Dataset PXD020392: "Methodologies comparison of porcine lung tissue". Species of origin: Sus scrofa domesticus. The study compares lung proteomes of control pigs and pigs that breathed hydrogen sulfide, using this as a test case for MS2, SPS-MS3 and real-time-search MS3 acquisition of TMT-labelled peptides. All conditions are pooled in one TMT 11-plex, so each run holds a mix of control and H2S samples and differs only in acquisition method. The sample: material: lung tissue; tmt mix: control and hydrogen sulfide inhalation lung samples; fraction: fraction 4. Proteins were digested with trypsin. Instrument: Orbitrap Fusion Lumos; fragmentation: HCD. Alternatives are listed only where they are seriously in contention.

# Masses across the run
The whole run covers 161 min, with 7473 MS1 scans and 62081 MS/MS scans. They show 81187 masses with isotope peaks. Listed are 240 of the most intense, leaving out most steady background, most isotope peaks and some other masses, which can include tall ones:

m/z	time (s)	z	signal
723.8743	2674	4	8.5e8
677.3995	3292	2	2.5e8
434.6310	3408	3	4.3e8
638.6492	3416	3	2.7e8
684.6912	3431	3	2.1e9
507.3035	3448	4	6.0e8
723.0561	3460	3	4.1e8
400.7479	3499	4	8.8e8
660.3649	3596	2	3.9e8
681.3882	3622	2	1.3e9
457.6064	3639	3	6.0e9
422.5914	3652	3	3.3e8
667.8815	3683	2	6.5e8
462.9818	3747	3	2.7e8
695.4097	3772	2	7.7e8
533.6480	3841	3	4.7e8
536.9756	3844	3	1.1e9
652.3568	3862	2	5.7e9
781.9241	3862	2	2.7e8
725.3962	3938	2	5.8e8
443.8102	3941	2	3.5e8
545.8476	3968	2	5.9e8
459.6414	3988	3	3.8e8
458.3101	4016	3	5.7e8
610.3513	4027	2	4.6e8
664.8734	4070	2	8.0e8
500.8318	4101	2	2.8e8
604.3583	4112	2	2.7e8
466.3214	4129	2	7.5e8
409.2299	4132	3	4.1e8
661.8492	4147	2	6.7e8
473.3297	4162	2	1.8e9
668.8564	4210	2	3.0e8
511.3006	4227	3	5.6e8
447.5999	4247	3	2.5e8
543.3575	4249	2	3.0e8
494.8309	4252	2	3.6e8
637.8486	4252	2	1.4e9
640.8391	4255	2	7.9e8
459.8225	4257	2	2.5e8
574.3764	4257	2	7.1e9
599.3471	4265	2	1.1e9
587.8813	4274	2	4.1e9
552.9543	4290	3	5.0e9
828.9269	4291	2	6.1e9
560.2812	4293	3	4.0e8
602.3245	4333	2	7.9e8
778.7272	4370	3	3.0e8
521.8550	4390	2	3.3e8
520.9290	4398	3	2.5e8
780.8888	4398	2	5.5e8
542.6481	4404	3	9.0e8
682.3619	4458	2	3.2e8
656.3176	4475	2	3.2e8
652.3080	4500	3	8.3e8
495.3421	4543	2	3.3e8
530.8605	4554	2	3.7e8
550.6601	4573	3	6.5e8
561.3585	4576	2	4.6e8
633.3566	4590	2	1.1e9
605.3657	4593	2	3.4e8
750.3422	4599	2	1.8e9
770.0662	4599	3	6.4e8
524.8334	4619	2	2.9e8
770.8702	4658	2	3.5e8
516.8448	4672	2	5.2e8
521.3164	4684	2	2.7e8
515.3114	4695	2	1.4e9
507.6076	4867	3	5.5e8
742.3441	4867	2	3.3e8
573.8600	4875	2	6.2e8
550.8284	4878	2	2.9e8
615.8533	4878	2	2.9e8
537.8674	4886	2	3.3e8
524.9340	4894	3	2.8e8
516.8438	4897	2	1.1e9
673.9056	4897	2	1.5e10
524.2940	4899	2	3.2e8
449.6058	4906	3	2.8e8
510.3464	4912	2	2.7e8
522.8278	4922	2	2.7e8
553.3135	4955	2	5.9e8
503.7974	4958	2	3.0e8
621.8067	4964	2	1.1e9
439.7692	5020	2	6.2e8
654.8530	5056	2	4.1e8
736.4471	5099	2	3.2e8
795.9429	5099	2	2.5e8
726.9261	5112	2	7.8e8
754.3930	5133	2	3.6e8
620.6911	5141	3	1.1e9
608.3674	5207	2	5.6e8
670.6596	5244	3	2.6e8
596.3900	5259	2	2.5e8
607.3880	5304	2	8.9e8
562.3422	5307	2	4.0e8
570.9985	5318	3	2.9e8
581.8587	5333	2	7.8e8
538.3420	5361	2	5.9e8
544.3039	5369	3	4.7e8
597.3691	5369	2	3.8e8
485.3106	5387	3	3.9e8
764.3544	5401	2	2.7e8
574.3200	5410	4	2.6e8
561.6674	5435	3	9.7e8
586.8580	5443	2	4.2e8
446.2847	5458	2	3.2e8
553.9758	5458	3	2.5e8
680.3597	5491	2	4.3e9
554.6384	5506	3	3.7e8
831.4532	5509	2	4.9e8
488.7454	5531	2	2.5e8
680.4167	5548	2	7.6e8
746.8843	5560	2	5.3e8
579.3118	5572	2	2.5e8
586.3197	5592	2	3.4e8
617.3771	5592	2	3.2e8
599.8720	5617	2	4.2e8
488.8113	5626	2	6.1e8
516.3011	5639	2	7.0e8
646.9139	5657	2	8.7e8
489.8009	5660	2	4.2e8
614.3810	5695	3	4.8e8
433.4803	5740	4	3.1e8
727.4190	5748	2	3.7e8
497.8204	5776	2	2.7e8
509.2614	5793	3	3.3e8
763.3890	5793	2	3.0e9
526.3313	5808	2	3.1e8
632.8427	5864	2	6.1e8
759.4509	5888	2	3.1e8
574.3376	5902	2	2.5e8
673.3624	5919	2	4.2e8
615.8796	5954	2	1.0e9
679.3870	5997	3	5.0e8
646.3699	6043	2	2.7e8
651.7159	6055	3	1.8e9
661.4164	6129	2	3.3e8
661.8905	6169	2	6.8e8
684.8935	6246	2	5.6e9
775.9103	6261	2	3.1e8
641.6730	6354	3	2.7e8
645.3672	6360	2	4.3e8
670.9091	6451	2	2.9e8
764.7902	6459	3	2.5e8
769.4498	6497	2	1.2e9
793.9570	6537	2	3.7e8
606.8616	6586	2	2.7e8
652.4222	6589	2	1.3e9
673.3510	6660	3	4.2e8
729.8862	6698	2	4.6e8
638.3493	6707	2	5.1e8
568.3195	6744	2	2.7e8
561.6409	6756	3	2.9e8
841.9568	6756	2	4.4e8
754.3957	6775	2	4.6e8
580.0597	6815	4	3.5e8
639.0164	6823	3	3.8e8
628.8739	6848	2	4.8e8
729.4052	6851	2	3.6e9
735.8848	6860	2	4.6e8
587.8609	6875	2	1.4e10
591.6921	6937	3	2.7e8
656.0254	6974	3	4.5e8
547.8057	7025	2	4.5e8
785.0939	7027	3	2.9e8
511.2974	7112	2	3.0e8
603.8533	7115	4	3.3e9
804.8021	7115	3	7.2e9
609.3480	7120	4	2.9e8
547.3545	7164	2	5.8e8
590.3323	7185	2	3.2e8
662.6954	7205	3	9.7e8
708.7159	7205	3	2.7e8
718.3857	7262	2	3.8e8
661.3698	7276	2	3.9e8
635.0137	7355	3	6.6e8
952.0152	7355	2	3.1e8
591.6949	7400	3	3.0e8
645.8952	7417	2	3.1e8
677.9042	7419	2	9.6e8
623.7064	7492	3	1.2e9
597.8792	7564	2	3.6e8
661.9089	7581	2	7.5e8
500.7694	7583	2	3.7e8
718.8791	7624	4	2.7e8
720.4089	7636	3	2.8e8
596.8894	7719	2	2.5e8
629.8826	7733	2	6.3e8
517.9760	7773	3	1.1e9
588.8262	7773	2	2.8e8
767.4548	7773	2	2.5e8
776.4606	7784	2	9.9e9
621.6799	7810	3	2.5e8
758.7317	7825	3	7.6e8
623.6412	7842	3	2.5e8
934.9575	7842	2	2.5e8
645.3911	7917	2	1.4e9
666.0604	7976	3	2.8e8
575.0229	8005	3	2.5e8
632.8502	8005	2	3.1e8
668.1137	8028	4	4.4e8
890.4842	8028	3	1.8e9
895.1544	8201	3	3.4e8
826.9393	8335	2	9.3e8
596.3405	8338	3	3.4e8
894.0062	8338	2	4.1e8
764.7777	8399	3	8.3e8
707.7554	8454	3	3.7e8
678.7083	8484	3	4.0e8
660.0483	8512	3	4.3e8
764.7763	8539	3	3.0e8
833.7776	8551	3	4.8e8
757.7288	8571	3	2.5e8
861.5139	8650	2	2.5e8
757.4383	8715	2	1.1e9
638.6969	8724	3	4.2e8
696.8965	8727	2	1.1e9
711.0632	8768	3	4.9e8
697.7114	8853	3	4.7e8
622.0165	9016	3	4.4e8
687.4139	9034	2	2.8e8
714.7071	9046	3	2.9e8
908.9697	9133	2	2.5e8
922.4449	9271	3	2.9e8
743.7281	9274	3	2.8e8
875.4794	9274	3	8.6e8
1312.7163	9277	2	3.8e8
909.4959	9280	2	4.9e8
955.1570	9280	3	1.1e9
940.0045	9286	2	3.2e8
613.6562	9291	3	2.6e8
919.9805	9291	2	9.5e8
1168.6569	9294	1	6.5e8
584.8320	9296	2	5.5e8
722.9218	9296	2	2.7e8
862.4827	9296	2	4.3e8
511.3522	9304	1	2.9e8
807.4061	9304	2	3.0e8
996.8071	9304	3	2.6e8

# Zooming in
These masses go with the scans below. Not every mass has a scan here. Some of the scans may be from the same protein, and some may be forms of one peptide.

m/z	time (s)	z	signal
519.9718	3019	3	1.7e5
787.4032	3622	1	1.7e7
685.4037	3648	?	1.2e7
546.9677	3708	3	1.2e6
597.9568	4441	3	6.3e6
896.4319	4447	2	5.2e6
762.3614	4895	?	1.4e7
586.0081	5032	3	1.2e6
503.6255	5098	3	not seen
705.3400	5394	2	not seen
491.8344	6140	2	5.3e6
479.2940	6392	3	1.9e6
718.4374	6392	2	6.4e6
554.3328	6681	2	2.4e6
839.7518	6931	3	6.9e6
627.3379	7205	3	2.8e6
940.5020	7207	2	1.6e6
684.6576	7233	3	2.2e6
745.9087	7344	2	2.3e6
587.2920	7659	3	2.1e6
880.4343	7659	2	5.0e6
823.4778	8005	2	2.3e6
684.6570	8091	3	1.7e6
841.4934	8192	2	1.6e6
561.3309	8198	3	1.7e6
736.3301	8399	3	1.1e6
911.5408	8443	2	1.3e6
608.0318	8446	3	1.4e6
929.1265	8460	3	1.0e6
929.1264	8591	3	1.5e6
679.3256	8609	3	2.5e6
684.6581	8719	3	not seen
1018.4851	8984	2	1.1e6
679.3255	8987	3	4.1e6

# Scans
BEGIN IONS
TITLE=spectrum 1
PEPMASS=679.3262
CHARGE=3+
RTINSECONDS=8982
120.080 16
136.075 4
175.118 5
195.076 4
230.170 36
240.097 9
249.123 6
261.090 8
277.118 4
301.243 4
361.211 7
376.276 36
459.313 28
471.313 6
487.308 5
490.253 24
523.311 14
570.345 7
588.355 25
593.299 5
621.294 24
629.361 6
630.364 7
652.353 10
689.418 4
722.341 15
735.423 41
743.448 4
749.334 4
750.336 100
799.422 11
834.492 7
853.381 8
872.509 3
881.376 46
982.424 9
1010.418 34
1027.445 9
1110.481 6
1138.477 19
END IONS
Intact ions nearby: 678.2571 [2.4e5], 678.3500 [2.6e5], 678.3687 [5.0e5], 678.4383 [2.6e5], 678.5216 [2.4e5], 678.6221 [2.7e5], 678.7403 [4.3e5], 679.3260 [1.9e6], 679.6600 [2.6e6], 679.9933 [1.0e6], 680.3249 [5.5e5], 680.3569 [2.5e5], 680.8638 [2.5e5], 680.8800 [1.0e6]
Possible peptides:
1. [+229.1629]-MEMEMEQVFEM[+15.9949]K[+229.1629], very strong
Fragment annotation: 120.080 = immonium F; 230.170 = intact tag; 249.123 = FE-CO internal; 261.090 = EM internal; 277.118 = FE internal; 361.211 = b1; 376.276 = y1; 459.313 = y2-CH4SO; 490.253 = b2; 523.311 = y2; 588.355 = y3-CH4SO; 593.299 = a3; 621.294 = b3; 652.353 = y3; 722.341 = a4; 735.423 = y4-CH4SO; 750.336 = b4; 799.422 = y4; 834.492 = y5-CH4SO; 853.381 = a5; 881.376 = b5; 982.424 = a6; 1010.418 = b6; 1110.481 = a7; 1138.477 = b7

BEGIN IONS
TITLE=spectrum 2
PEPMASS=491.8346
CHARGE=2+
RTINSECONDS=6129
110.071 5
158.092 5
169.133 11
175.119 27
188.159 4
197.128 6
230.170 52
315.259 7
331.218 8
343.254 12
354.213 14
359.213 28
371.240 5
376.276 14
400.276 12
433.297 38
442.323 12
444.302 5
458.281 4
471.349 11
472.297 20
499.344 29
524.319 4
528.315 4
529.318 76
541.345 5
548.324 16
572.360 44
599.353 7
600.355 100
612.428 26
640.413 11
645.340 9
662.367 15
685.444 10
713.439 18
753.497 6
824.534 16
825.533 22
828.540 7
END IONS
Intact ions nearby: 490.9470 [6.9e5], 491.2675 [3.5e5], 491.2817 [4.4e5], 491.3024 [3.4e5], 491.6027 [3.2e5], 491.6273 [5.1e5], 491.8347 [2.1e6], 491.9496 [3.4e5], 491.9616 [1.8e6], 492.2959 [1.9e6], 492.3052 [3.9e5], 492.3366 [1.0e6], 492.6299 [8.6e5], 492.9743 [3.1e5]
Possible peptides:
1. [+229.1629]-LGVLPVR, weak
Fragment annotation: 158.092 = y1-NH3; 175.119 = y1; 230.170 = intact tag; 315.259 = a1; 343.254 = b1; 354.213 = y3-NH3; 371.240 = y3; 400.276 = b2; 471.349 = a3; 499.344 = b3; 612.428 = b4; 640.413 = y6
Further peaks fit a co-eluting peptide: [+229.1629]-EIGAIVNDGK[+229.1629], charge 3, m/z 491.96; its peaks: 376.276 = y1; 433.297 = y2; 472.297 = b2; 529.318 = b3; 548.324 = y3; 600.355 = b4; 662.367 = y4; 713.439 = b5

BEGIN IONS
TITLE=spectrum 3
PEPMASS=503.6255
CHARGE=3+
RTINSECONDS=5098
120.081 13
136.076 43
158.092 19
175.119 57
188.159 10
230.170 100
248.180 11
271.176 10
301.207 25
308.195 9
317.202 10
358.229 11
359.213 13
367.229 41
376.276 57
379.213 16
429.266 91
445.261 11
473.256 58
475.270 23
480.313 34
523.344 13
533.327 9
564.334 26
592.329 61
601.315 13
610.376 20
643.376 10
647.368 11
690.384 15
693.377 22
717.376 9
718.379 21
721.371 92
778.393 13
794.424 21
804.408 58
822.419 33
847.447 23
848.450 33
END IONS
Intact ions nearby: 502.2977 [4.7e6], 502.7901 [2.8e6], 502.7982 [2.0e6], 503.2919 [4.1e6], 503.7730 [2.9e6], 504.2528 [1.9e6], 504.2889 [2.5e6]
Possible peptides:
1. [+229.1629]-HLYNAASFK[+229.1629], strong
Fragment annotation: 120.081 = immonium F; 136.076 = immonium Y; 230.170 = intact tag; 367.229 = b1; 376.276 = y1; 379.213 = b4 2+; 480.313 = b2; 523.344 = y2; 610.376 = y3; 643.376 = b3

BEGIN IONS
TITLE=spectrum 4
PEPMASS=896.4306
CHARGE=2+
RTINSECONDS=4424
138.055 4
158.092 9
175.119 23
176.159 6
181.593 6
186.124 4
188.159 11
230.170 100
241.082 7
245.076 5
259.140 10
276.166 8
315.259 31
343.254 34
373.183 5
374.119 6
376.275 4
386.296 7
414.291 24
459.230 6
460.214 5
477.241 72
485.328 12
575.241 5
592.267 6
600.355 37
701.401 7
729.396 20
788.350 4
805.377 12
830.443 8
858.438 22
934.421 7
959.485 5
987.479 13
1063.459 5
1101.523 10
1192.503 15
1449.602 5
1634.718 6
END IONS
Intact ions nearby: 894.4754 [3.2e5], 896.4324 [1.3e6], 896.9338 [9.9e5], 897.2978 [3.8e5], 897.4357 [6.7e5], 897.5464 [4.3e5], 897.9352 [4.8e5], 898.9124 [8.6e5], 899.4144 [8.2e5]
Possible peptides:
1. [+229.1629]-LAADEEENVDSNTR, very strong
Fragment annotation: 158.092 = y1-NH3; 175.119 = y1; 230.170 = intact tag; 245.076 = DE internal; 259.140 = y2-NH3; 276.166 = y2; 315.259 = a1; 343.254 = b1; 373.183 = y3-NH3; 374.119 = DEE internal; 386.296 = a2; 414.291 = b2; 459.230 = y4-H2O; 460.214 = y4-NH3; 477.241 = y4; 485.328 = b3; 575.241 = y5-NH3; 592.267 = y5; 600.355 = b4; 701.401 = a5; 729.396 = b5; 788.350 = y7-NH3; 805.377 = y7; 830.443 = a6; 858.438 = b6; 934.421 = y8; 959.485 = a7; 987.479 = b7; 1063.459 = y9; 1101.523 = b8; 1192.503 = y10; 1449.602 = y13

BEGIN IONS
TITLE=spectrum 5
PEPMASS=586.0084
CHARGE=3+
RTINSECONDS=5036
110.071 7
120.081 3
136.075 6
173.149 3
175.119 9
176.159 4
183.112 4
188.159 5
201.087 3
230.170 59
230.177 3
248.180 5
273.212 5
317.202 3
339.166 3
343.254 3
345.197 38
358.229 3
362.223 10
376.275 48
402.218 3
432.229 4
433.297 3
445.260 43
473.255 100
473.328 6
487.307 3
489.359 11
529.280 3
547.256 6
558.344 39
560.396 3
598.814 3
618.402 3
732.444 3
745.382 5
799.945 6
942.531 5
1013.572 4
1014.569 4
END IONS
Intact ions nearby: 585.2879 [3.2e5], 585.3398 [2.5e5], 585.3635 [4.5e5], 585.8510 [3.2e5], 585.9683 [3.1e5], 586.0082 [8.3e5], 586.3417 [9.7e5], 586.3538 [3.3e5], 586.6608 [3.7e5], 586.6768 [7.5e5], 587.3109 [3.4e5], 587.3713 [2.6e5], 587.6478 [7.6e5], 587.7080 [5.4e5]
Possible peptides:
1. [+229.1629]-SDDK[+229.1629]YEALK[+229.1629], very strong
Fragment annotation: 136.075 = immonium Y; 230.170 = intact tag; 317.202 = b1; 376.275 = y1; 432.229 = b2; 489.359 = y2; 547.256 = b3; 560.396 = y3; 598.814 = b6 2+

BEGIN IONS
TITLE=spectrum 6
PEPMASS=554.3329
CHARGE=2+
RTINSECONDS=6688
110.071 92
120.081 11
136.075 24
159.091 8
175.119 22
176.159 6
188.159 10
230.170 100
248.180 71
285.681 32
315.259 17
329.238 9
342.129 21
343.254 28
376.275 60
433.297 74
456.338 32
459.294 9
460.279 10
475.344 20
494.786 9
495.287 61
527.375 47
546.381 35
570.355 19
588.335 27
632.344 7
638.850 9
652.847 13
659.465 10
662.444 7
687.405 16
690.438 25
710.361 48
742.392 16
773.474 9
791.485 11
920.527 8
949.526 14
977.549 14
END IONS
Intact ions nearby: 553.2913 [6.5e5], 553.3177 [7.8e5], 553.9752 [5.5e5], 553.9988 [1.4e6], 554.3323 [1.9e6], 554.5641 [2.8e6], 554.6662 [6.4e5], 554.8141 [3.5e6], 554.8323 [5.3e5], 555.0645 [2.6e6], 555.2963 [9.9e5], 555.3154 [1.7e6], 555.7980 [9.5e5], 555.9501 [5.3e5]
Possible peptides:
1. [+229.1629]-MVQVVFR, strong
Fragment annotation: 120.081 = immonium F; 175.119 = y1; 230.170 = intact tag; 460.279 = b2; 588.335 = b3; 687.405 = b4
Further peaks fit a co-eluting peptide: [+229.1629]-ILAYTEGLHGK[+229.1629], charge 3, m/z 554.00; its peaks: 376.275 = y1; 433.297 = y2; 456.338 = b2; 527.375 = b3; 570.355 = y3; 690.438 = b4; 791.485 = b5; 920.527 = b6; 977.549 = b7

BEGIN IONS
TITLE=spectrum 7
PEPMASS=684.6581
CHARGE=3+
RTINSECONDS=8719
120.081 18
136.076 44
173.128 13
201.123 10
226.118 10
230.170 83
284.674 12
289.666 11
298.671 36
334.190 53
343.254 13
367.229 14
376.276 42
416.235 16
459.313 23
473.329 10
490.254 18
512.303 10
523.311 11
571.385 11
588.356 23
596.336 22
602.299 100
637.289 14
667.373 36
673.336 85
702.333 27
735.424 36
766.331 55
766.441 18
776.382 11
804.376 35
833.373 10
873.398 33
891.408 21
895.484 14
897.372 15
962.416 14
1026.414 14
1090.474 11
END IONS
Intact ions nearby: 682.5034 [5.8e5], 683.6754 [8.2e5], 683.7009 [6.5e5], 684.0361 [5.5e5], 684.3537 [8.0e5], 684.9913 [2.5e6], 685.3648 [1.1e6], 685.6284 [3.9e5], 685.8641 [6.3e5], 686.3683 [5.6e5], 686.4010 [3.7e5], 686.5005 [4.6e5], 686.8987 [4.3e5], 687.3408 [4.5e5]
Against scan 1, this peptide measures about 16.00 Da heavier. Recurring here: scan 1's b2, y1 and y2. Moved by the same mass: that scan's b3 to 637.289, b4 to 766.331, b5 to 897.372, b6 to 1026.414.
Possible peptides:
1. [+229.1629]-MEM[+15.9949]EMEQVFEM[+15.9949]K[+229.1629], strong
Fragment annotation: 120.081 = immonium F; 230.170 = intact tag; 376.276 = y1; 459.313 = y2-CH4SO; 490.254 = b2; 523.311 = y2; 588.356 = y3-CH4SO; 637.289 = b3; 702.333 = b4-CH4SO; 735.424 = y4-CH4SO; 766.331 = b4; 833.373 = b5-CH4SO; 897.372 = b5; 962.416 = b6-CH4SO; 1026.414 = b6; 1090.474 = b7-CH4SO

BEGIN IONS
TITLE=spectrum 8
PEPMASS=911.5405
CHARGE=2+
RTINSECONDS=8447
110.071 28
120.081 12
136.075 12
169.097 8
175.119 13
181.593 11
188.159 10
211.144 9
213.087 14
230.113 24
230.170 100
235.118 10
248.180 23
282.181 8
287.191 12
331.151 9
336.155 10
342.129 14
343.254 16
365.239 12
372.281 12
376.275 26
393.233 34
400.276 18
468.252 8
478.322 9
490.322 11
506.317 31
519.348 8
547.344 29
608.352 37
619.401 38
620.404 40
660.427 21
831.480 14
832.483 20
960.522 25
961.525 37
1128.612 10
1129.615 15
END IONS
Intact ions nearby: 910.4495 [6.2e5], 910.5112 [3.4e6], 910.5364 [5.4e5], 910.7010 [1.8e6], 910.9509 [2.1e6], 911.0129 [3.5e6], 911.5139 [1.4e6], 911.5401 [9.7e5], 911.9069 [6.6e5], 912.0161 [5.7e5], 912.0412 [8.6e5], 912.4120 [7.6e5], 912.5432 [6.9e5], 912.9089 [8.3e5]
Possible peptides:
1. [+229.1629]-GIFIIQSESLEK[+229.1629], strong
Fragment annotation: 120.081 = immonium F; 230.170 = intact tag; 287.191 = b1; 372.281 = a2; 376.275 = y1; 400.276 = b2; 519.348 = a3; 547.344 = b3; 660.427 = b4

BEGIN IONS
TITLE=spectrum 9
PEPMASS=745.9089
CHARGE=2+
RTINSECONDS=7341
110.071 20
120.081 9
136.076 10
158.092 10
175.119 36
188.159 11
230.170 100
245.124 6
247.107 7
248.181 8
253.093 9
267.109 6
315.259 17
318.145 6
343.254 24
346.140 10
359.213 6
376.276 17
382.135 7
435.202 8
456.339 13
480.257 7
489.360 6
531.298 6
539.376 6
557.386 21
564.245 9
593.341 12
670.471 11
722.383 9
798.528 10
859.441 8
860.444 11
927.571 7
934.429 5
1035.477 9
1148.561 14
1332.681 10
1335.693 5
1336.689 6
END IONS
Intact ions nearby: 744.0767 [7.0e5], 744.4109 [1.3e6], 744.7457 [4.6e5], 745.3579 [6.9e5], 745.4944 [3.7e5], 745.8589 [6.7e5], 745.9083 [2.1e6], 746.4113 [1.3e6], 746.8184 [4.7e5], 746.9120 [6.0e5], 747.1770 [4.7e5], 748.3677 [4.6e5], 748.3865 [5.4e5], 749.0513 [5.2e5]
Possible peptides:
1. [+229.1629]-IITLQEEMER, very strong
Fragment annotation: 158.092 = y1-NH3; 175.119 = y1; 230.170 = intact tag; 315.259 = a1; 343.254 = b1; 435.202 = y3; 456.339 = b2; 539.376 = b3-H2O; 557.386 = b3; 564.245 = y4; 670.471 = b4; 798.528 = b5; 927.571 = b6; 934.429 = y7; 1035.477 = y8; 1148.561 = y9

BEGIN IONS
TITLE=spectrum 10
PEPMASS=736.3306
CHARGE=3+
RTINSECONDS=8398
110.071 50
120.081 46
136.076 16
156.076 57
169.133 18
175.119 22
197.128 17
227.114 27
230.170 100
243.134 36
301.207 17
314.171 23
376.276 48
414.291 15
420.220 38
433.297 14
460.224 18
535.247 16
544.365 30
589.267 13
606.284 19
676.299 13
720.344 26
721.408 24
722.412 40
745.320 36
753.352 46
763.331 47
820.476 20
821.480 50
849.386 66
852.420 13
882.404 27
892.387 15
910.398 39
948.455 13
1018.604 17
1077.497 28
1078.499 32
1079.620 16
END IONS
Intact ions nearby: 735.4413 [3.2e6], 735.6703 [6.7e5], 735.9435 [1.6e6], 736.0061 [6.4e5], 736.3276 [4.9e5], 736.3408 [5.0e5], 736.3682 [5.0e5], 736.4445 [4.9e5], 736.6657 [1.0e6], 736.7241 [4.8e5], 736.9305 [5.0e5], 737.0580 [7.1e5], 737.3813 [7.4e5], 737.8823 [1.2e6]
Possible peptides:
1. [+229.1629]-DDESSFLGDC[+57.0215]VFADTSGR, very strong
Fragment annotation: 120.081 = immonium F; 175.119 = y1; 230.170 = intact tag; 420.220 = y4; 460.224 = b2; 535.247 = y5; 589.267 = b3; 606.284 = y6; 676.299 = b4; 745.320 = b5-H2O; 753.352 = y7; 763.331 = b5; 852.420 = y8; 882.404 = a6; 892.387 = b6-H2O; 910.398 = b6

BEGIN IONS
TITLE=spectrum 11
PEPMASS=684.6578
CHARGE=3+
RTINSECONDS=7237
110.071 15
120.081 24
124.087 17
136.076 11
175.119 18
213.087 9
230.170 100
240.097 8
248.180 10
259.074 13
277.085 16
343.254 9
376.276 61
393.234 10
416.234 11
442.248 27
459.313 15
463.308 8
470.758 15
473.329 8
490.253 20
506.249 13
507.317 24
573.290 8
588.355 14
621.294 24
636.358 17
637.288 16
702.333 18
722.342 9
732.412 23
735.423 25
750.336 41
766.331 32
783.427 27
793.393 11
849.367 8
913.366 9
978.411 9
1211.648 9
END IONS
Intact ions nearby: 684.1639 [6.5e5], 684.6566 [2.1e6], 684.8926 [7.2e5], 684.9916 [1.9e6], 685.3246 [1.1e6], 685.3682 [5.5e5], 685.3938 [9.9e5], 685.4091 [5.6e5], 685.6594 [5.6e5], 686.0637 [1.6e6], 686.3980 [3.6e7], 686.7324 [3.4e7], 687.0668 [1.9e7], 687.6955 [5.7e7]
Same precursor as scan 7, but 25 min earlier. A modification may sit on another residue here, which would move the fragments between the two sites. Recurring here: that scan's b3, b4 and y1.
Possible peptides:
1. [+229.1629]-M[+15.9949]EMEM[+15.9949]EQVFEMK[+229.1629], weak
2. [+229.1629]-MEM[+15.9949]EM[+15.9949]EQVFEMK[+229.1629], weak
These differ only in where the modification sits.
Fragment annotation (top candidate): 120.081 = immonium F; 230.170 = intact tag; 376.276 = y1; 442.248 = b2-CH4SO; 506.249 = b2; 507.317 = y2; 573.290 = b3-CH4SO; 636.358 = y3; 637.288 = b3; 702.333 = b4-CH4SO; 766.331 = b4; 783.427 = y4; 849.367 = b5-CH4SO; 913.366 = b5; 978.411 = b6-CH4SO

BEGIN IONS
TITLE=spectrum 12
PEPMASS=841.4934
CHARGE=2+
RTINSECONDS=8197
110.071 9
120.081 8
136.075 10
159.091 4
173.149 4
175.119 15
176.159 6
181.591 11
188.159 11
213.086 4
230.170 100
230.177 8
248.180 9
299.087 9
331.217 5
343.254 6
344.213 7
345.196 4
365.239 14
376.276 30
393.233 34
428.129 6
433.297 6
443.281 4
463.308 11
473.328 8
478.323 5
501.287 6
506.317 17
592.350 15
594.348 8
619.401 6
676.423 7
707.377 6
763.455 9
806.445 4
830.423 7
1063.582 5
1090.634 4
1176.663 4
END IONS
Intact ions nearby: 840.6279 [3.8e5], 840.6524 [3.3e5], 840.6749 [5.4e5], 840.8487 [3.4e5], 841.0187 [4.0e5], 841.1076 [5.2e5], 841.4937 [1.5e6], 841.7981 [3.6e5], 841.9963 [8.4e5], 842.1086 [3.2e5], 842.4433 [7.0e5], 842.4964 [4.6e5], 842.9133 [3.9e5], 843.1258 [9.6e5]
Possible peptides:
1. [+229.1629]-YILGSIVDSEK[+229.1629], very strong
Fragment annotation: 136.075 = immonium Y; 230.170 = intact tag; 365.239 = a1; 376.276 = y1; 393.233 = b1; 478.323 = a2; 506.317 = b2; 592.350 = y3; 619.401 = b3; 676.423 = b4; 707.377 = y4; 763.455 = b5; 806.445 = y5; 1063.582 = y8; 1090.634 = b8; 1176.663 = y9

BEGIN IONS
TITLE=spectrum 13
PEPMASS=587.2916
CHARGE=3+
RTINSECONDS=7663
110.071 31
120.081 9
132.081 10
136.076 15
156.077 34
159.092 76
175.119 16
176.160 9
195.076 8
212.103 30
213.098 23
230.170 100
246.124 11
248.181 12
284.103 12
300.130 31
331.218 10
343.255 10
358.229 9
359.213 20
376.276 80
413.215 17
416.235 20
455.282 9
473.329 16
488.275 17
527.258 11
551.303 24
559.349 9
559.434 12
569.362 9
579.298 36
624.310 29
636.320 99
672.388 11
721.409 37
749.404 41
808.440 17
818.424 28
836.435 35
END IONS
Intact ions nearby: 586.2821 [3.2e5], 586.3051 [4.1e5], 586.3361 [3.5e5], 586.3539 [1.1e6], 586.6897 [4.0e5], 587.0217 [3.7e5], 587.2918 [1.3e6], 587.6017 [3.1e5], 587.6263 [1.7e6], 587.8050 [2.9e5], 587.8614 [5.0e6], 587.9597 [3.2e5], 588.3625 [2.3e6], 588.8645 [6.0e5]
Possible peptides:
1. [+229.1629]-EGYGLSWNPNLSGH, very strong
Fragment annotation: 110.071 = immonium H; 136.076 = immonium Y; 156.077 = y1; 159.092 = immonium W; 212.103 = NP internal; 213.098 = y2; 230.170 = intact tag; 300.130 = y3; 331.218 = a1; 359.213 = b1; 413.215 = y4; 416.235 = b2; 527.258 = y5; 551.303 = a3; 579.298 = b3; 624.310 = y6; 636.320 = b4; 721.409 = a5; 749.404 = b5; 808.440 = a6; 818.424 = b6-H2O; 836.435 = b6

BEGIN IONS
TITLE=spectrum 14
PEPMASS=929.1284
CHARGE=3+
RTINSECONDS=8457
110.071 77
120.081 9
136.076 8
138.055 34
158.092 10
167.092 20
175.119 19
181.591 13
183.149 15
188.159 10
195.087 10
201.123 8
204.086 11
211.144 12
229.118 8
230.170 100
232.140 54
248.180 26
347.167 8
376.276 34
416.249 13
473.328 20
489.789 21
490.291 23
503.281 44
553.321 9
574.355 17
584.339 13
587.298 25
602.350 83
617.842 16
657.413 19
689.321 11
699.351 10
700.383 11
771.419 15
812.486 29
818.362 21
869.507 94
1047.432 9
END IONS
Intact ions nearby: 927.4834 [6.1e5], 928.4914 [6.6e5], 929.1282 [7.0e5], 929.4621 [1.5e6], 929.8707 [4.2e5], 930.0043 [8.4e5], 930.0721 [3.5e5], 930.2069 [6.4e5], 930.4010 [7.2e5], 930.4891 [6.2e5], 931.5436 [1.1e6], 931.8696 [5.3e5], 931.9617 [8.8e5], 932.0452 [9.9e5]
Possible peptides:
1. [+229.1629]-WSVPLGHVEVIEYGGDEGVGEN[+0.9840]GR, very strong
Fragment annotation: 110.071 = immonium H; 136.076 = immonium Y; 158.092 = y1-NH3; 167.092 = GH-CO internal; 175.119 = y1; 183.149 = PL-CO internal; 195.087 = GH internal; 201.123 = VE-CO internal; 211.144 = PL internal; 229.118 = VE internal; 230.170 = intact tag; 232.140 = y2; 347.167 = y3; 416.249 = b1; 503.281 = b2; 553.321 = b8 2+; 574.355 = a3; 584.339 = b3-H2O; 602.350 = b3; 617.842 = b9 2+; 689.321 = y7; 812.486 = b5; 818.362 = y8; 869.507 = b6; 1047.432 = y11

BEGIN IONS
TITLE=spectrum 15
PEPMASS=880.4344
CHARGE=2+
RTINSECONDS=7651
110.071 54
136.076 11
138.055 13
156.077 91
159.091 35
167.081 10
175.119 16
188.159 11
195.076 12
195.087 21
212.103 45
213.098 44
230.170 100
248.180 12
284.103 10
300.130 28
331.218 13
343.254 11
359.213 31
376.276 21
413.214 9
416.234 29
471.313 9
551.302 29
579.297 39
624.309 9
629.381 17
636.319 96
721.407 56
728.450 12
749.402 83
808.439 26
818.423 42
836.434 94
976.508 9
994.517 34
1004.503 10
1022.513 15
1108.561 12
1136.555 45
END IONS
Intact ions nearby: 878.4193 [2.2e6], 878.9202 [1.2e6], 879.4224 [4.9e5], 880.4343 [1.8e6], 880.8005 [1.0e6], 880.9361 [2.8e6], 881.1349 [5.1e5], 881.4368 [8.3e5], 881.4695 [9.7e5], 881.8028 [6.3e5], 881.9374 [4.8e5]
The same neutral mass as scan 13, at another charge and at about the same time. The peaks in common include scan 13's b4, b5, b6, y1, y2, y3, y4 and y6.
Possible peptides:
1. [+229.1629]-EGYGLSWNPNLSGH, very strong
Fragment annotation: 110.071 = immonium H; 136.076 = immonium Y; 156.077 = y1; 159.091 = immonium W; 195.087 = y2-H2O; 212.103 = NP internal; 213.098 = y2; 230.170 = intact tag; 300.130 = y3; 331.218 = a1; 359.213 = b1; 413.214 = y4; 416.234 = b2; 551.302 = a3; 579.297 = b3; 624.309 = y6; 636.319 = b4; 721.407 = a5; 749.402 = b5; 808.439 = a6; 818.423 = b6-H2O; 836.434 = b6; 994.517 = a7; 1004.503 = b7-H2O; 1022.513 = b7; 1108.561 = a8; 1136.555 = b8

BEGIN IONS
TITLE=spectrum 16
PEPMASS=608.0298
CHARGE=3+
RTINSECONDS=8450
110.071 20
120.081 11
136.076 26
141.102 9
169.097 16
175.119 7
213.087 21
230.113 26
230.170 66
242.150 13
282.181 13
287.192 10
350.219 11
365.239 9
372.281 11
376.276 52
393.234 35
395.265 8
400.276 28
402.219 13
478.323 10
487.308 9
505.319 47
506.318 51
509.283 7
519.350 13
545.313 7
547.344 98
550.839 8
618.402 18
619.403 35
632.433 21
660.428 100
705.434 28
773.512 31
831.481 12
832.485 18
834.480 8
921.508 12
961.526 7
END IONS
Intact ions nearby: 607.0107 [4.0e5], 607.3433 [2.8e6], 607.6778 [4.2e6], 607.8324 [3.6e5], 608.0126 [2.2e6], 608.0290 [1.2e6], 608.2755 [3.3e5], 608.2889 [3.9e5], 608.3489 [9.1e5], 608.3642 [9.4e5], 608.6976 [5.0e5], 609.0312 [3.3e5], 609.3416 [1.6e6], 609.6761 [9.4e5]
Same neutral mass as scan 8, at another charge and at about the same time. The peaks in common include that scan's b1, b2, b3, b4 and y1.
Possible peptides:
1. [+229.1629]-GIFIIQSESLEK[+229.1629], very strong
Fragment annotation: 120.081 = immonium F; 230.170 = intact tag; 242.150 = IQ internal; 287.192 = b1; 372.281 = a2; 376.276 = y1; 400.276 = b2; 487.308 = y2-H2O; 505.319 = y2; 519.350 = a3; 547.344 = b3; 618.402 = y3; 632.433 = a4; 660.428 = b4; 705.434 = y4; 773.512 = b5; 834.480 = y5; 921.508 = y6

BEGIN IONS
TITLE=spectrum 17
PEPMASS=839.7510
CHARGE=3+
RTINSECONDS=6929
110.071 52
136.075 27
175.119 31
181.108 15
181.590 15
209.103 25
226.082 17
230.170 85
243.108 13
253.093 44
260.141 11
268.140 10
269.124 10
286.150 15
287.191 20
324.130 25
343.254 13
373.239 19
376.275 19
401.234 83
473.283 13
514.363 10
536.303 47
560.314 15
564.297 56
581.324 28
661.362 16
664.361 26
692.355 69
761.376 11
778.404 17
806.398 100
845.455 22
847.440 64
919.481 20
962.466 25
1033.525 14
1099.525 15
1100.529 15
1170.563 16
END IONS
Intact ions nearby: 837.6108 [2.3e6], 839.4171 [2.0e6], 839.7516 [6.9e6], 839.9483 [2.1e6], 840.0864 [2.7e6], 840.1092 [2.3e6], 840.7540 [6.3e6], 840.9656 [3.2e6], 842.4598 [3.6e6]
Possible peptides:
1. [+229.1629]-GNYQNLNQSVAHDWTSGLQR, very strong
Fragment annotation: 110.071 = immonium H; 136.075 = immonium Y; 175.119 = y1; 181.108 = AH-CO internal; 209.103 = AH internal; 230.170 = intact tag; 243.108 = QN internal; 253.093 = HD internal; 286.150 = y2-NH3; 287.191 = b1; 324.130 = AHD internal; 373.239 = a2; 401.234 = b2; 473.283 = y4; 536.303 = a3; 560.314 = y5; 564.297 = b3; 661.362 = y6; 664.361 = a4; 692.355 = b4; 778.404 = a5; 806.398 = b5; 847.440 = y7; 919.481 = b6; 962.466 = y8; 1033.525 = b7; 1099.525 = y9; 1100.529 = y9 isotope; 1170.563 = y10

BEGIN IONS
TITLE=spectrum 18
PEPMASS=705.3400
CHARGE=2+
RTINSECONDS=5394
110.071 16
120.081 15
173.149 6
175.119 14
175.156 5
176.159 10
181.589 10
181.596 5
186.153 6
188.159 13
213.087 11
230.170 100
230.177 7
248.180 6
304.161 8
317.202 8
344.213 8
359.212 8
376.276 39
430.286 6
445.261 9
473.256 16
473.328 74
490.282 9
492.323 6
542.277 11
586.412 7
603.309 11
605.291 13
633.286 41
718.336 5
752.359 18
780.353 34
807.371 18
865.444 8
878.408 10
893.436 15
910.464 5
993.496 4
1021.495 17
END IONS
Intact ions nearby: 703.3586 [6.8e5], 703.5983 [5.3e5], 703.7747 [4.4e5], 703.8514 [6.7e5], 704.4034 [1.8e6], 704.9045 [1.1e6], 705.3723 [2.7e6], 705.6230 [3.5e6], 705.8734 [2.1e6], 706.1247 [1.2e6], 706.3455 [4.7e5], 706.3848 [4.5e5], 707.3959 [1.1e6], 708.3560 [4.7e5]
Possible peptides:
1. [+229.1629]-EAFDDAVEER, strong
Fragment annotation: 120.081 = immonium F; 175.119 = y1; 230.170 = intact tag; 304.161 = y2; 359.212 = b1; 603.309 = y5; 718.336 = y6; 807.371 = b5; 878.408 = b6

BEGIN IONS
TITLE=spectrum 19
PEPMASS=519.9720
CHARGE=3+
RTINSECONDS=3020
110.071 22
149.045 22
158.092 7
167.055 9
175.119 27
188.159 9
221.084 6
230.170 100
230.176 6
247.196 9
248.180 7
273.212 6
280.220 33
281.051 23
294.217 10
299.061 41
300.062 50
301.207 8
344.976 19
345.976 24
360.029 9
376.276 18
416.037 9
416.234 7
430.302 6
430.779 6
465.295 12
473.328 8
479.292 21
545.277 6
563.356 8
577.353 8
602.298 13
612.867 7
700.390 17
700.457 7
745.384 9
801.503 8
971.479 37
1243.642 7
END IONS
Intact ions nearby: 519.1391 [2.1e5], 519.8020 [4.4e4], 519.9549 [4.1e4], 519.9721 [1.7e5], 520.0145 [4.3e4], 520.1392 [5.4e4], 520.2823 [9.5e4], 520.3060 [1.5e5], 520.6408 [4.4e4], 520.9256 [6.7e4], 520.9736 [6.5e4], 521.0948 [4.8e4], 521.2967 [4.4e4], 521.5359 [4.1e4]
Possible peptides:
1. [+229.1629]-K[+229.1629]PEGSPVTER, very strong
Fragment annotation: 158.092 = y1-NH3; 175.119 = y1; 230.170 = intact tag; 294.217 = b1 2+; 479.292 = b5 2+; 577.353 = b7 2+; 745.384 = y7; 971.479 = y9

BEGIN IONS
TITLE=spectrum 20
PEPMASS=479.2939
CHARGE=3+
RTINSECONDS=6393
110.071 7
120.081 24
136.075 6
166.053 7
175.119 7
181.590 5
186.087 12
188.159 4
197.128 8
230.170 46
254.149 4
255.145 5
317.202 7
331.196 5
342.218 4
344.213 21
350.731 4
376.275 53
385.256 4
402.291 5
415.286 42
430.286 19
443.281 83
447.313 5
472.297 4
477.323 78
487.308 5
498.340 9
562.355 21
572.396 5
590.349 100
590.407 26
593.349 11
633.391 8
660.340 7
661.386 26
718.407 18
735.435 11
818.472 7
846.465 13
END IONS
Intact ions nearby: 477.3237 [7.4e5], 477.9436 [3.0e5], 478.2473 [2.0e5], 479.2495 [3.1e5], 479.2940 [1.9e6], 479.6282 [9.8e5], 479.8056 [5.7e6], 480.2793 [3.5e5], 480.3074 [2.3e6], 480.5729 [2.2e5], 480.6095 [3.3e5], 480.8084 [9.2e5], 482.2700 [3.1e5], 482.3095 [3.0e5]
Possible peptides:
1. [+229.1629]-GGVFAGQLTK[+229.1629], very strong
Fragment annotation: 120.081 = immonium F; 186.087 = GQ internal; 230.170 = intact tag; 344.213 = b2; 350.731 = y4-H2O 2+; 376.275 = y1; 415.286 = a3; 443.281 = b3; 477.323 = y2; 562.355 = a4; 572.396 = y3-H2O; 590.349 = b4; 590.407 = y3; 633.391 = a5; 661.386 = b5; 718.407 = b6; 818.472 = a7; 846.465 = b7

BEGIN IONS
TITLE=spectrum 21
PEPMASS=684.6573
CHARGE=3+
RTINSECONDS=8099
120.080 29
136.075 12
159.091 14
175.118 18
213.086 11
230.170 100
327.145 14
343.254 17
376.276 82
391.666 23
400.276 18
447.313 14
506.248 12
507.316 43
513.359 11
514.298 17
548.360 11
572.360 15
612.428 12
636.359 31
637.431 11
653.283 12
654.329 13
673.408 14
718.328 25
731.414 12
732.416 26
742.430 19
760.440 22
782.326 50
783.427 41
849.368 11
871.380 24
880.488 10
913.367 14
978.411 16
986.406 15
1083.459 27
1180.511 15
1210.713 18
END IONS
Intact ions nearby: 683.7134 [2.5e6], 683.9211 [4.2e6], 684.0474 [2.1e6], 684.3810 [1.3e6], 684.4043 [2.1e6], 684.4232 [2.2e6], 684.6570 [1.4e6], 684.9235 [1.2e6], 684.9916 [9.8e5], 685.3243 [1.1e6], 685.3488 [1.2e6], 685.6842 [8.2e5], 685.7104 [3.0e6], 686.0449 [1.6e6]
Possible peptides:
1. [+229.1629]-M[+15.9949]EM[+15.9949]EMEQVFEMK[+229.1629], very strong
Fragment annotation: 120.080 = immonium F; 230.170 = intact tag; 376.276 = y1; 506.248 = b2; 507.316 = y2; 636.359 = y3; 653.283 = b3; 718.328 = b4-CH4SO; 782.326 = b4; 783.427 = y4; 849.368 = b5-CH4SO; 913.367 = b5; 978.411 = b6-CH4SO
Further peaks fit a co-eluting peptide: [+229.1629]-ITQTSLPPDMYEC[+57.0215]LR, charge 3, m/z 685.01; its peaks: 175.118 = y1; 572.360 = b3; 673.408 = b4; 760.440 = b5; 871.380 = y6; 986.406 = y7; 1083.459 = y8; 1180.511 = y9

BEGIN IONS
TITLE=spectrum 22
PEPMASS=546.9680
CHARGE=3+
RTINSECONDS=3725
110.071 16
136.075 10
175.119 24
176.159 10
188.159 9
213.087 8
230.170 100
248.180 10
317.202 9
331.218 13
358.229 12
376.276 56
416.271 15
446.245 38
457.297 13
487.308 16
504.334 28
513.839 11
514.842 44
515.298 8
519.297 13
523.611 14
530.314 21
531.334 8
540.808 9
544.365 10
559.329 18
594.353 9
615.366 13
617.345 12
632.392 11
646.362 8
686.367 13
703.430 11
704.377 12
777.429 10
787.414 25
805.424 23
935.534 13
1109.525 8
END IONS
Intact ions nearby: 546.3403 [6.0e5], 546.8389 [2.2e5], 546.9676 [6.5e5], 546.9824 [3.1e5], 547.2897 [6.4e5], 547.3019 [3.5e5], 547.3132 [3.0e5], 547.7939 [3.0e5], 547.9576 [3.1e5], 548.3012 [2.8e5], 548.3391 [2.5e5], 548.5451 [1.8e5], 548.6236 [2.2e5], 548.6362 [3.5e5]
Possible peptides:
1. [+229.1629]-SVNSSTMAQQK[+229.1629], very strong
Fragment annotation: 230.170 = intact tag; 317.202 = b1; 376.276 = y1; 416.271 = b2; 487.308 = y2-NH3; 504.334 = y2; 530.314 = b3; 615.366 = y3-NH3; 617.345 = b4; 632.392 = y3; 686.367 = b5-H2O; 703.430 = y4; 704.377 = b5; 777.429 = a6; 787.414 = b6-H2O; 805.424 = b6

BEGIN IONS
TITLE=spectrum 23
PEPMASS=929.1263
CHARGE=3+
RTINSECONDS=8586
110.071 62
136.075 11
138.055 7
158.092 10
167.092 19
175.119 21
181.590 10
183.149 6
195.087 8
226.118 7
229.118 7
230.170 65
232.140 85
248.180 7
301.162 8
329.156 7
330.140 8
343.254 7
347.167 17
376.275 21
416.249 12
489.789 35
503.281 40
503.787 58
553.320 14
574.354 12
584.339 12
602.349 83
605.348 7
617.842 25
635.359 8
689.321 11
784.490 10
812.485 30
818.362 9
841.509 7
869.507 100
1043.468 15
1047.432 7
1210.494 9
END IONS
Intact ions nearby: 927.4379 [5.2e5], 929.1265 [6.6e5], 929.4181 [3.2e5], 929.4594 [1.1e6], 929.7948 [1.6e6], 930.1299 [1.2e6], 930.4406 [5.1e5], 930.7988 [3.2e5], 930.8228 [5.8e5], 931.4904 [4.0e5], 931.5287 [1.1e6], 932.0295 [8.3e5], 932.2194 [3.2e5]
The same precursor as scan 14, but 2 min later. Shared peaks include scan 14's b8 2+, b9 2+, y1, y2, y3, y7, y8 and y11.
Possible peptides:
1. [+229.1629]-WSVPLGHVEVIEYGGDEGVGEN[+0.9840]GR, very strong
Fragment annotation: 110.071 = immonium H; 136.075 = immonium Y; 158.092 = y1-NH3; 167.092 = GH-CO internal; 175.119 = y1; 195.087 = GH internal; 229.118 = VE internal; 230.170 = intact tag; 232.140 = y2; 329.156 = y3-H2O; 330.140 = y3-NH3; 347.167 = y3; 416.249 = b1; 503.281 = b2; 503.787 = b7 2+; 553.320 = b8 2+; 574.354 = a3; 584.339 = b3-H2O; 602.349 = b3; 617.842 = b9 2+; 689.321 = y7; 784.490 = a5; 812.485 = b5; 818.362 = y8; 841.509 = a6; 869.507 = b6; 1047.432 = y11; 1210.494 = y12

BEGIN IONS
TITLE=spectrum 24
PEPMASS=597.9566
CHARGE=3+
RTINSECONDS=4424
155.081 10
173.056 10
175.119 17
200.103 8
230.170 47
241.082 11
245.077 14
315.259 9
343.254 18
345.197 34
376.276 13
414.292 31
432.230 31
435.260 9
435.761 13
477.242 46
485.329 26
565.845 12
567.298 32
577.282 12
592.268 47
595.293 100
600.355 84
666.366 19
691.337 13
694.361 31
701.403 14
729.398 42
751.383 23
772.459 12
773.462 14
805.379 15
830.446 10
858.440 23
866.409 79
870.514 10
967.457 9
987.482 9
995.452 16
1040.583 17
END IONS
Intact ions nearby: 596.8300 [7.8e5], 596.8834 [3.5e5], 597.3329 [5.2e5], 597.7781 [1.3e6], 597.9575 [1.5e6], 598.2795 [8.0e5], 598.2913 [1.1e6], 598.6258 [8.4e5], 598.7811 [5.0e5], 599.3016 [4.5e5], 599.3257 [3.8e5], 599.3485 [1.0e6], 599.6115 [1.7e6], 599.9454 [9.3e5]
The same neutral mass as scan 4, at another charge and at about the same time. Recurring here: that scan's b4, b5, b6, b7, y1, y4, y5 and y7.
Possible peptides:
1. [+229.1629]-LAADEEENVDSNTR, very strong
Fragment annotation: 175.119 = y1; 230.170 = intact tag; 315.259 = a1; 343.254 = b1; 414.292 = b2; 477.242 = y4; 485.329 = b3; 592.268 = y5; 600.355 = b4; 691.337 = y6; 701.403 = a5; 729.398 = b5; 805.379 = y7; 830.446 = a6; 858.440 = b6; 987.482 = b7

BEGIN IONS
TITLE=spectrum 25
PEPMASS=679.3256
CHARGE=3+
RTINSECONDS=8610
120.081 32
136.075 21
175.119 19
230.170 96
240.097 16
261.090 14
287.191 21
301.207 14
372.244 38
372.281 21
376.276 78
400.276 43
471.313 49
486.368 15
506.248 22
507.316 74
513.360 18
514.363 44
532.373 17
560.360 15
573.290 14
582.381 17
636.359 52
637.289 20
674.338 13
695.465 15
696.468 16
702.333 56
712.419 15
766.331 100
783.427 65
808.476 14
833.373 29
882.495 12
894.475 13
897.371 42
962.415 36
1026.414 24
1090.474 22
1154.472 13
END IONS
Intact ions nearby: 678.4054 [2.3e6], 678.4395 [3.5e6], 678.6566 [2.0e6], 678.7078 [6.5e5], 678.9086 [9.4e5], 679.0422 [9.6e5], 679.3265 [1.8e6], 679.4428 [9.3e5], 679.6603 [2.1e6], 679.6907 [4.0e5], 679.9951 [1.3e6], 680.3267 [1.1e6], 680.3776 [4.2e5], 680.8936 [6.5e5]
Against scan 21, the neutral mass is about 16.00 Da lighter. Shared peaks include that scan's b2, y1, y2, y3 and y4. Shifted by that mass: scan 21's b3 to 637.289, b4 to 766.331, b5 to 897.371.
Possible peptides:
1. [+229.1629]-M[+15.9949]EMEMEQVFEMK[+229.1629], very strong
Fragment annotation: 120.081 = immonium F; 230.170 = intact tag; 261.090 = EM internal; 376.276 = y1; 506.248 = b2; 507.316 = y2; 573.290 = b3-CH4SO; 636.359 = y3; 637.289 = b3; 702.333 = b4-CH4SO; 766.331 = b4; 783.427 = y4; 833.373 = b5-CH4SO; 882.495 = y5; 897.371 = b5; 962.415 = b6-CH4SO; 1026.414 = b6; 1090.474 = b7-CH4SO; 1154.472 = b7

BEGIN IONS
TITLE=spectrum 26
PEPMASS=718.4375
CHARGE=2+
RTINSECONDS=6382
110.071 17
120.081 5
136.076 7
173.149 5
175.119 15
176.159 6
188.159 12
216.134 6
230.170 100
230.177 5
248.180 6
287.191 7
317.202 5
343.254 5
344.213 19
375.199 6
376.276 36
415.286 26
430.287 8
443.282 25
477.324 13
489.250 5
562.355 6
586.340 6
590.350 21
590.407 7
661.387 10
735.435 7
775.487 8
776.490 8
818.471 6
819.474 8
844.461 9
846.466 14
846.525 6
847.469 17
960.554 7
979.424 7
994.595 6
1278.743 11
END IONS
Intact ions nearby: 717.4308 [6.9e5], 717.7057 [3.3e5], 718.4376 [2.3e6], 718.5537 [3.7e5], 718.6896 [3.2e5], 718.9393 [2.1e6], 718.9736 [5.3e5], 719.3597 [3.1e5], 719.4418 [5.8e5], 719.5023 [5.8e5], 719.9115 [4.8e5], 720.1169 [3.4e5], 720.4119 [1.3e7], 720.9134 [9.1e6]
Same neutral mass as scan 20, in a different charge state and at about the same time. Recurring here: that scan's b2, b3, b4, b5, b7, y1, y2 and y3.
Possible peptides:
1. [+229.1629]-GGVFAGQLTK[+229.1629], very strong
Fragment annotation: 120.081 = immonium F; 230.170 = intact tag; 287.191 = b1; 344.213 = b2; 376.276 = y1; 415.286 = a3; 443.282 = b3; 477.324 = y2; 562.355 = a4; 590.350 = b4; 590.407 = y3; 661.387 = b5; 775.487 = y5; 818.471 = a7; 846.466 = b7; 846.525 = y6

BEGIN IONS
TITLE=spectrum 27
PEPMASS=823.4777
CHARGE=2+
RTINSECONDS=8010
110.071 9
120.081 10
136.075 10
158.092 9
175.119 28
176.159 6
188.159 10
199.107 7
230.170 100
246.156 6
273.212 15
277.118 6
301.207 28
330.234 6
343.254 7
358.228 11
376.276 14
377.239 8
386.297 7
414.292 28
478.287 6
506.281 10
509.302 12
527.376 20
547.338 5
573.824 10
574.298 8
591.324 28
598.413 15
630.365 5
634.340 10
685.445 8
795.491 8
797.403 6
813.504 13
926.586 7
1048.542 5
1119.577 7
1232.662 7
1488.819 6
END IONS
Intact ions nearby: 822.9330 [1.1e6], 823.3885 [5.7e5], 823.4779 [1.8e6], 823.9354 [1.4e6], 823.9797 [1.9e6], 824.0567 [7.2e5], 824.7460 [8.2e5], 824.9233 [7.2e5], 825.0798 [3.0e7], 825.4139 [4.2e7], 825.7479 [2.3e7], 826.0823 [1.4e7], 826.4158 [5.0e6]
Possible peptides:
1. [+229.1629]-ALLASQLEPTFAR, very strong
Fragment annotation: 120.081 = immonium F; 158.092 = y1-NH3; 175.119 = y1; 199.107 = PT internal; 230.170 = intact tag; 246.156 = y2; 273.212 = a1; 301.207 = b1; 386.297 = a2; 414.292 = b2; 527.376 = b3; 574.298 = y5-NH3; 591.324 = y5; 598.413 = b4; 685.445 = b5; 795.491 = b6-H2O; 813.504 = b6; 926.586 = b7; 1048.542 = y9; 1119.577 = y10; 1232.662 = y11

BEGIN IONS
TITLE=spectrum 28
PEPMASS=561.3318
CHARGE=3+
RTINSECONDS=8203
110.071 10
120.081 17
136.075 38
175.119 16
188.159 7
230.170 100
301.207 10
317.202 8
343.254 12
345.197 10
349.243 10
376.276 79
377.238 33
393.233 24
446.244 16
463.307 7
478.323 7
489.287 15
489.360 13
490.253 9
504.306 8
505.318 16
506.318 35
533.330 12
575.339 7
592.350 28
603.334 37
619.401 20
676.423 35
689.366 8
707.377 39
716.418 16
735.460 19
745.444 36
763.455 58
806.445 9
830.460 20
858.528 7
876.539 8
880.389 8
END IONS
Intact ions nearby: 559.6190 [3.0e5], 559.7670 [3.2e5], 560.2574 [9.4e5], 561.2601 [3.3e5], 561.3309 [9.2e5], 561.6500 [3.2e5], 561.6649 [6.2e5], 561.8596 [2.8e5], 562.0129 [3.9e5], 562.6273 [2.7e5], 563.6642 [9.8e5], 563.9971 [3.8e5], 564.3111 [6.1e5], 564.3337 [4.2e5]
Same neutral mass as scan 12, at another charge and at about the same time. Shared peaks include that scan's b2, b3, b4, b5, y1, y3, y4 and y5.
Possible peptides:
1. [+229.1629]-YILGSIVDSEK[+229.1629], very strong
Fragment annotation: 136.075 = immonium Y; 230.170 = intact tag; 376.276 = y1; 393.233 = b1; 478.323 = a2; 505.318 = y2; 506.318 = b2; 592.350 = y3; 619.401 = b3; 676.423 = b4; 689.366 = y4-H2O; 707.377 = y4; 735.460 = a5; 745.444 = b5-H2O; 763.455 = b5; 806.445 = y5; 858.528 = b6-H2O; 876.539 = b6

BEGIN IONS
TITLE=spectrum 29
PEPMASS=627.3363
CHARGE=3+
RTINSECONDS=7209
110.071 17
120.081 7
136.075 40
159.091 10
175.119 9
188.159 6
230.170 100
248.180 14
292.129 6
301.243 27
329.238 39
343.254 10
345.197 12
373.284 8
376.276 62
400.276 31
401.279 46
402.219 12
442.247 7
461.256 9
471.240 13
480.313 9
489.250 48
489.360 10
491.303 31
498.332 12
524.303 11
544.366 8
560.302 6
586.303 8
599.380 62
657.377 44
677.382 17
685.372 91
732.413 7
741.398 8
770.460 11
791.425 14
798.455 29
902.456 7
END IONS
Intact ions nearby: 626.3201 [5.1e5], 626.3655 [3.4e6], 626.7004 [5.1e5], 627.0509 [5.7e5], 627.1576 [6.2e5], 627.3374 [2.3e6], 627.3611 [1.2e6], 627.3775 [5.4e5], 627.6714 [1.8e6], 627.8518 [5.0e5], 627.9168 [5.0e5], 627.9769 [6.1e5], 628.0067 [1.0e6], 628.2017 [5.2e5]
Possible peptides:
1. [+229.1629]-DGSPVIYQNWDK[+229.1629], very strong
Fragment annotation: 136.075 = immonium Y; 159.091 = immonium W; 230.170 = intact tag; 292.129 = YQ internal; 345.197 = b1; 376.276 = y1; 402.219 = b2; 461.256 = a3; 471.240 = b3-H2O; 489.250 = b3; 491.303 = y2; 586.303 = b4; 657.377 = a5; 677.382 = y3; 685.372 = b5; 770.460 = a6; 791.425 = y4; 798.455 = b6; 902.456 = y5-NH3

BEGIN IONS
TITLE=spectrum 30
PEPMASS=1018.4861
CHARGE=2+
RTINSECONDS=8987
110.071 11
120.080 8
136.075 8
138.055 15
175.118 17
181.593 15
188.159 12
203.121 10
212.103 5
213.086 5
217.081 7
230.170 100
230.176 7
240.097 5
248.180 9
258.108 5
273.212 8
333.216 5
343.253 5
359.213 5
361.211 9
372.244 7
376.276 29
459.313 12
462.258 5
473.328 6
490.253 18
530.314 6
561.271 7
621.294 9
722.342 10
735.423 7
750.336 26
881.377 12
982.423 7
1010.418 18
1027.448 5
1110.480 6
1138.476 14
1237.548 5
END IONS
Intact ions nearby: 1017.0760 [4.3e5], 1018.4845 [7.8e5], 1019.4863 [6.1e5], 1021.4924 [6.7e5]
Same neutral mass as scan 1, at another charge and at about the same time. The peaks in common include that scan's b1, b2, b3, b4, b5, b6, b7 and y1.
Possible peptides:
1. [+229.1629]-MEMEMEQVFEM[+15.9949]K[+229.1629], very strong
Fragment annotation: 120.080 = immonium F; 230.170 = intact tag; 333.216 = a1; 361.211 = b1; 376.276 = y1; 459.313 = y2-CH4SO; 462.258 = a2; 490.253 = b2; 621.294 = b3; 722.342 = a4; 735.423 = y4-CH4SO; 750.336 = b4; 881.377 = b5; 982.423 = a6; 1010.418 = b6; 1110.480 = a7; 1138.476 = b7; 1237.548 = b8

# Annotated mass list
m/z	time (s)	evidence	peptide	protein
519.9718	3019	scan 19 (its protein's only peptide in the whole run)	[+229.1629]-K[+229.1629]PEGSPVTER	POLE (rests on one peptide)
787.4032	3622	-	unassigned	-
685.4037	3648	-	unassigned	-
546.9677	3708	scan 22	[+229.1629]-SVNSSTMAQQK[+229.1629]	Septin (A0A480VER8)
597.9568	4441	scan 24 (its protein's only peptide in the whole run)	[+229.1629]-LAADEEENVDSNTR	TFRC (rests on one peptide)
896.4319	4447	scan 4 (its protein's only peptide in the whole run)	[+229.1629]-LAADEEENVDSNTR	TFRC (rests on one peptide)
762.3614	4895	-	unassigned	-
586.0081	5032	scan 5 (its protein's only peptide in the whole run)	[+229.1629]-SDDK[+229.1629]YEALK[+229.1629]	Synergin gamma (A0A480VXI9) (rests on one peptide)
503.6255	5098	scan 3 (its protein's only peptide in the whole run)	[+229.1629]-HLYNAASFK[+229.1629]	Interferon-related developmental regulator 2 (A0A480LPW6) (rests on one peptide)
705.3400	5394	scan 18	[+229.1629]-EAFDDAVEER	RBBP4
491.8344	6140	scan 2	[+229.1629]-LGVLPVR (uncertain)	ARHGEF10, if the peptide is right
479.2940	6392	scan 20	[+229.1629]-GGVFAGQLTK[+229.1629]	ACP6
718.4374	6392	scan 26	[+229.1629]-GGVFAGQLTK[+229.1629]	ACP6
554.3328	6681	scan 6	[+229.1629]-MVQVVFR	ACP6
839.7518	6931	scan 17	[+229.1629]-GNYQNLNQSVAHDWTSGLQR	ARHGEF10
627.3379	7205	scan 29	[+229.1629]-DGSPVIYQNWDK[+229.1629]	Secretory phospholipase A2 receptor (A0A4X1VJE7)
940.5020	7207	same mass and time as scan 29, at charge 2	[+229.1629]-DGSPVIYQNWDK[+229.1629]	Secretory phospholipase A2 receptor (A0A4X1VJE7)
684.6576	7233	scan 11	[+229.1629]-M[+15.9949]EMEM[+15.9949]EQVFEMK[+229.1629] (site uncertain)	Septin (A0A480VER8)
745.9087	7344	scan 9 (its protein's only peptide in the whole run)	[+229.1629]-IITLQEEMER	Protein RUFY3 isoform X1 (A0A481B289) (rests on one peptide)
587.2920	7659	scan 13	[+229.1629]-EGYGLSWNPNLSGH	RBBP4
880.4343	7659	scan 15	[+229.1629]-EGYGLSWNPNLSGH	RBBP4
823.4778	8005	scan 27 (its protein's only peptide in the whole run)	[+229.1629]-ALLASQLEPTFAR	LVRN (rests on one peptide)
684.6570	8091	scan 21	[+229.1629]-M[+15.9949]EM[+15.9949]EMEQVFEMK[+229.1629]	Septin (A0A480VER8)
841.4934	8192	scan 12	[+229.1629]-YILGSIVDSEK[+229.1629]	ARHGEF10
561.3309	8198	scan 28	[+229.1629]-YILGSIVDSEK[+229.1629]	ARHGEF10
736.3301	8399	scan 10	[+229.1629]-DDESSFLGDC[+57.0215]VFADTSGR	Secretory phospholipase A2 receptor (A0A4X1VJE7)
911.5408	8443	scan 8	[+229.1629]-GIFIIQSESLEK[+229.1629]	Secretory phospholipase A2 receptor (A0A4X1VJE7)
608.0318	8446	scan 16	[+229.1629]-GIFIIQSESLEK[+229.1629]	Secretory phospholipase A2 receptor (A0A4X1VJE7)
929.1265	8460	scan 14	[+229.1629]-WSVPLGHVEVIEYGGDEGVGEN[+0.9840]GR	ARHGEF10
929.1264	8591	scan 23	[+229.1629]-WSVPLGHVEVIEYGGDEGVGEN[+0.9840]GR	ARHGEF10
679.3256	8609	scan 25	[+229.1629]-M[+15.9949]EMEMEQVFEMK[+229.1629]	Septin (A0A480VER8)
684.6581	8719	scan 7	[+229.1629]-MEM[+15.9949]EMEQVFEM[+15.9949]K[+229.1629]	Septin (A0A480VER8)
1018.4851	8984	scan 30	[+229.1629]-MEMEMEQVFEM[+15.9949]K[+229.1629]	Septin (A0A480VER8)
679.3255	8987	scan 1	[+229.1629]-MEMEMEQVFEM[+15.9949]K[+229.1629]	Septin (A0A480VER8)

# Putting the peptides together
- Scans 1, 7, 11, 21, 22, 25 and 30: 2 peptides of Septin (A0A480VER8). These scans cover residues 14-24 and 352-363 of its 436 residues.
- Scans 6, 20 and 26: 2 peptides of Lysophosphatidic acid phosphatase type 6 (ACP6, A0A8D0UXD9). These scans cover residues 52-58 and 117-126 of its 428 residues.
- Scans 8, 10, 16 and 29: 3 peptides of Secretory phospholipase A2 receptor (A0A4X1VJE7). These scans cover residues 60-71, 906-917 and 1215-1232 of its 1477 residues.
- Scans 12, 14, 17, 23 and 28: 3 peptides of Rho guanine nucleotide exchange factor 10 (ARHGEF10, A0A4X1VSX2). These scans cover residues 420-430, 696-719 and 773-792 of its 1355 residues. Scan 2 may belong here too.
- Scans 13, 15 and 18: 2 peptides of RB binding protein 4, chromatin remodeling factor (RBBP4, A0A8D1JDX7). These scans cover residues 5-14 and 178-191 of its 424 residues.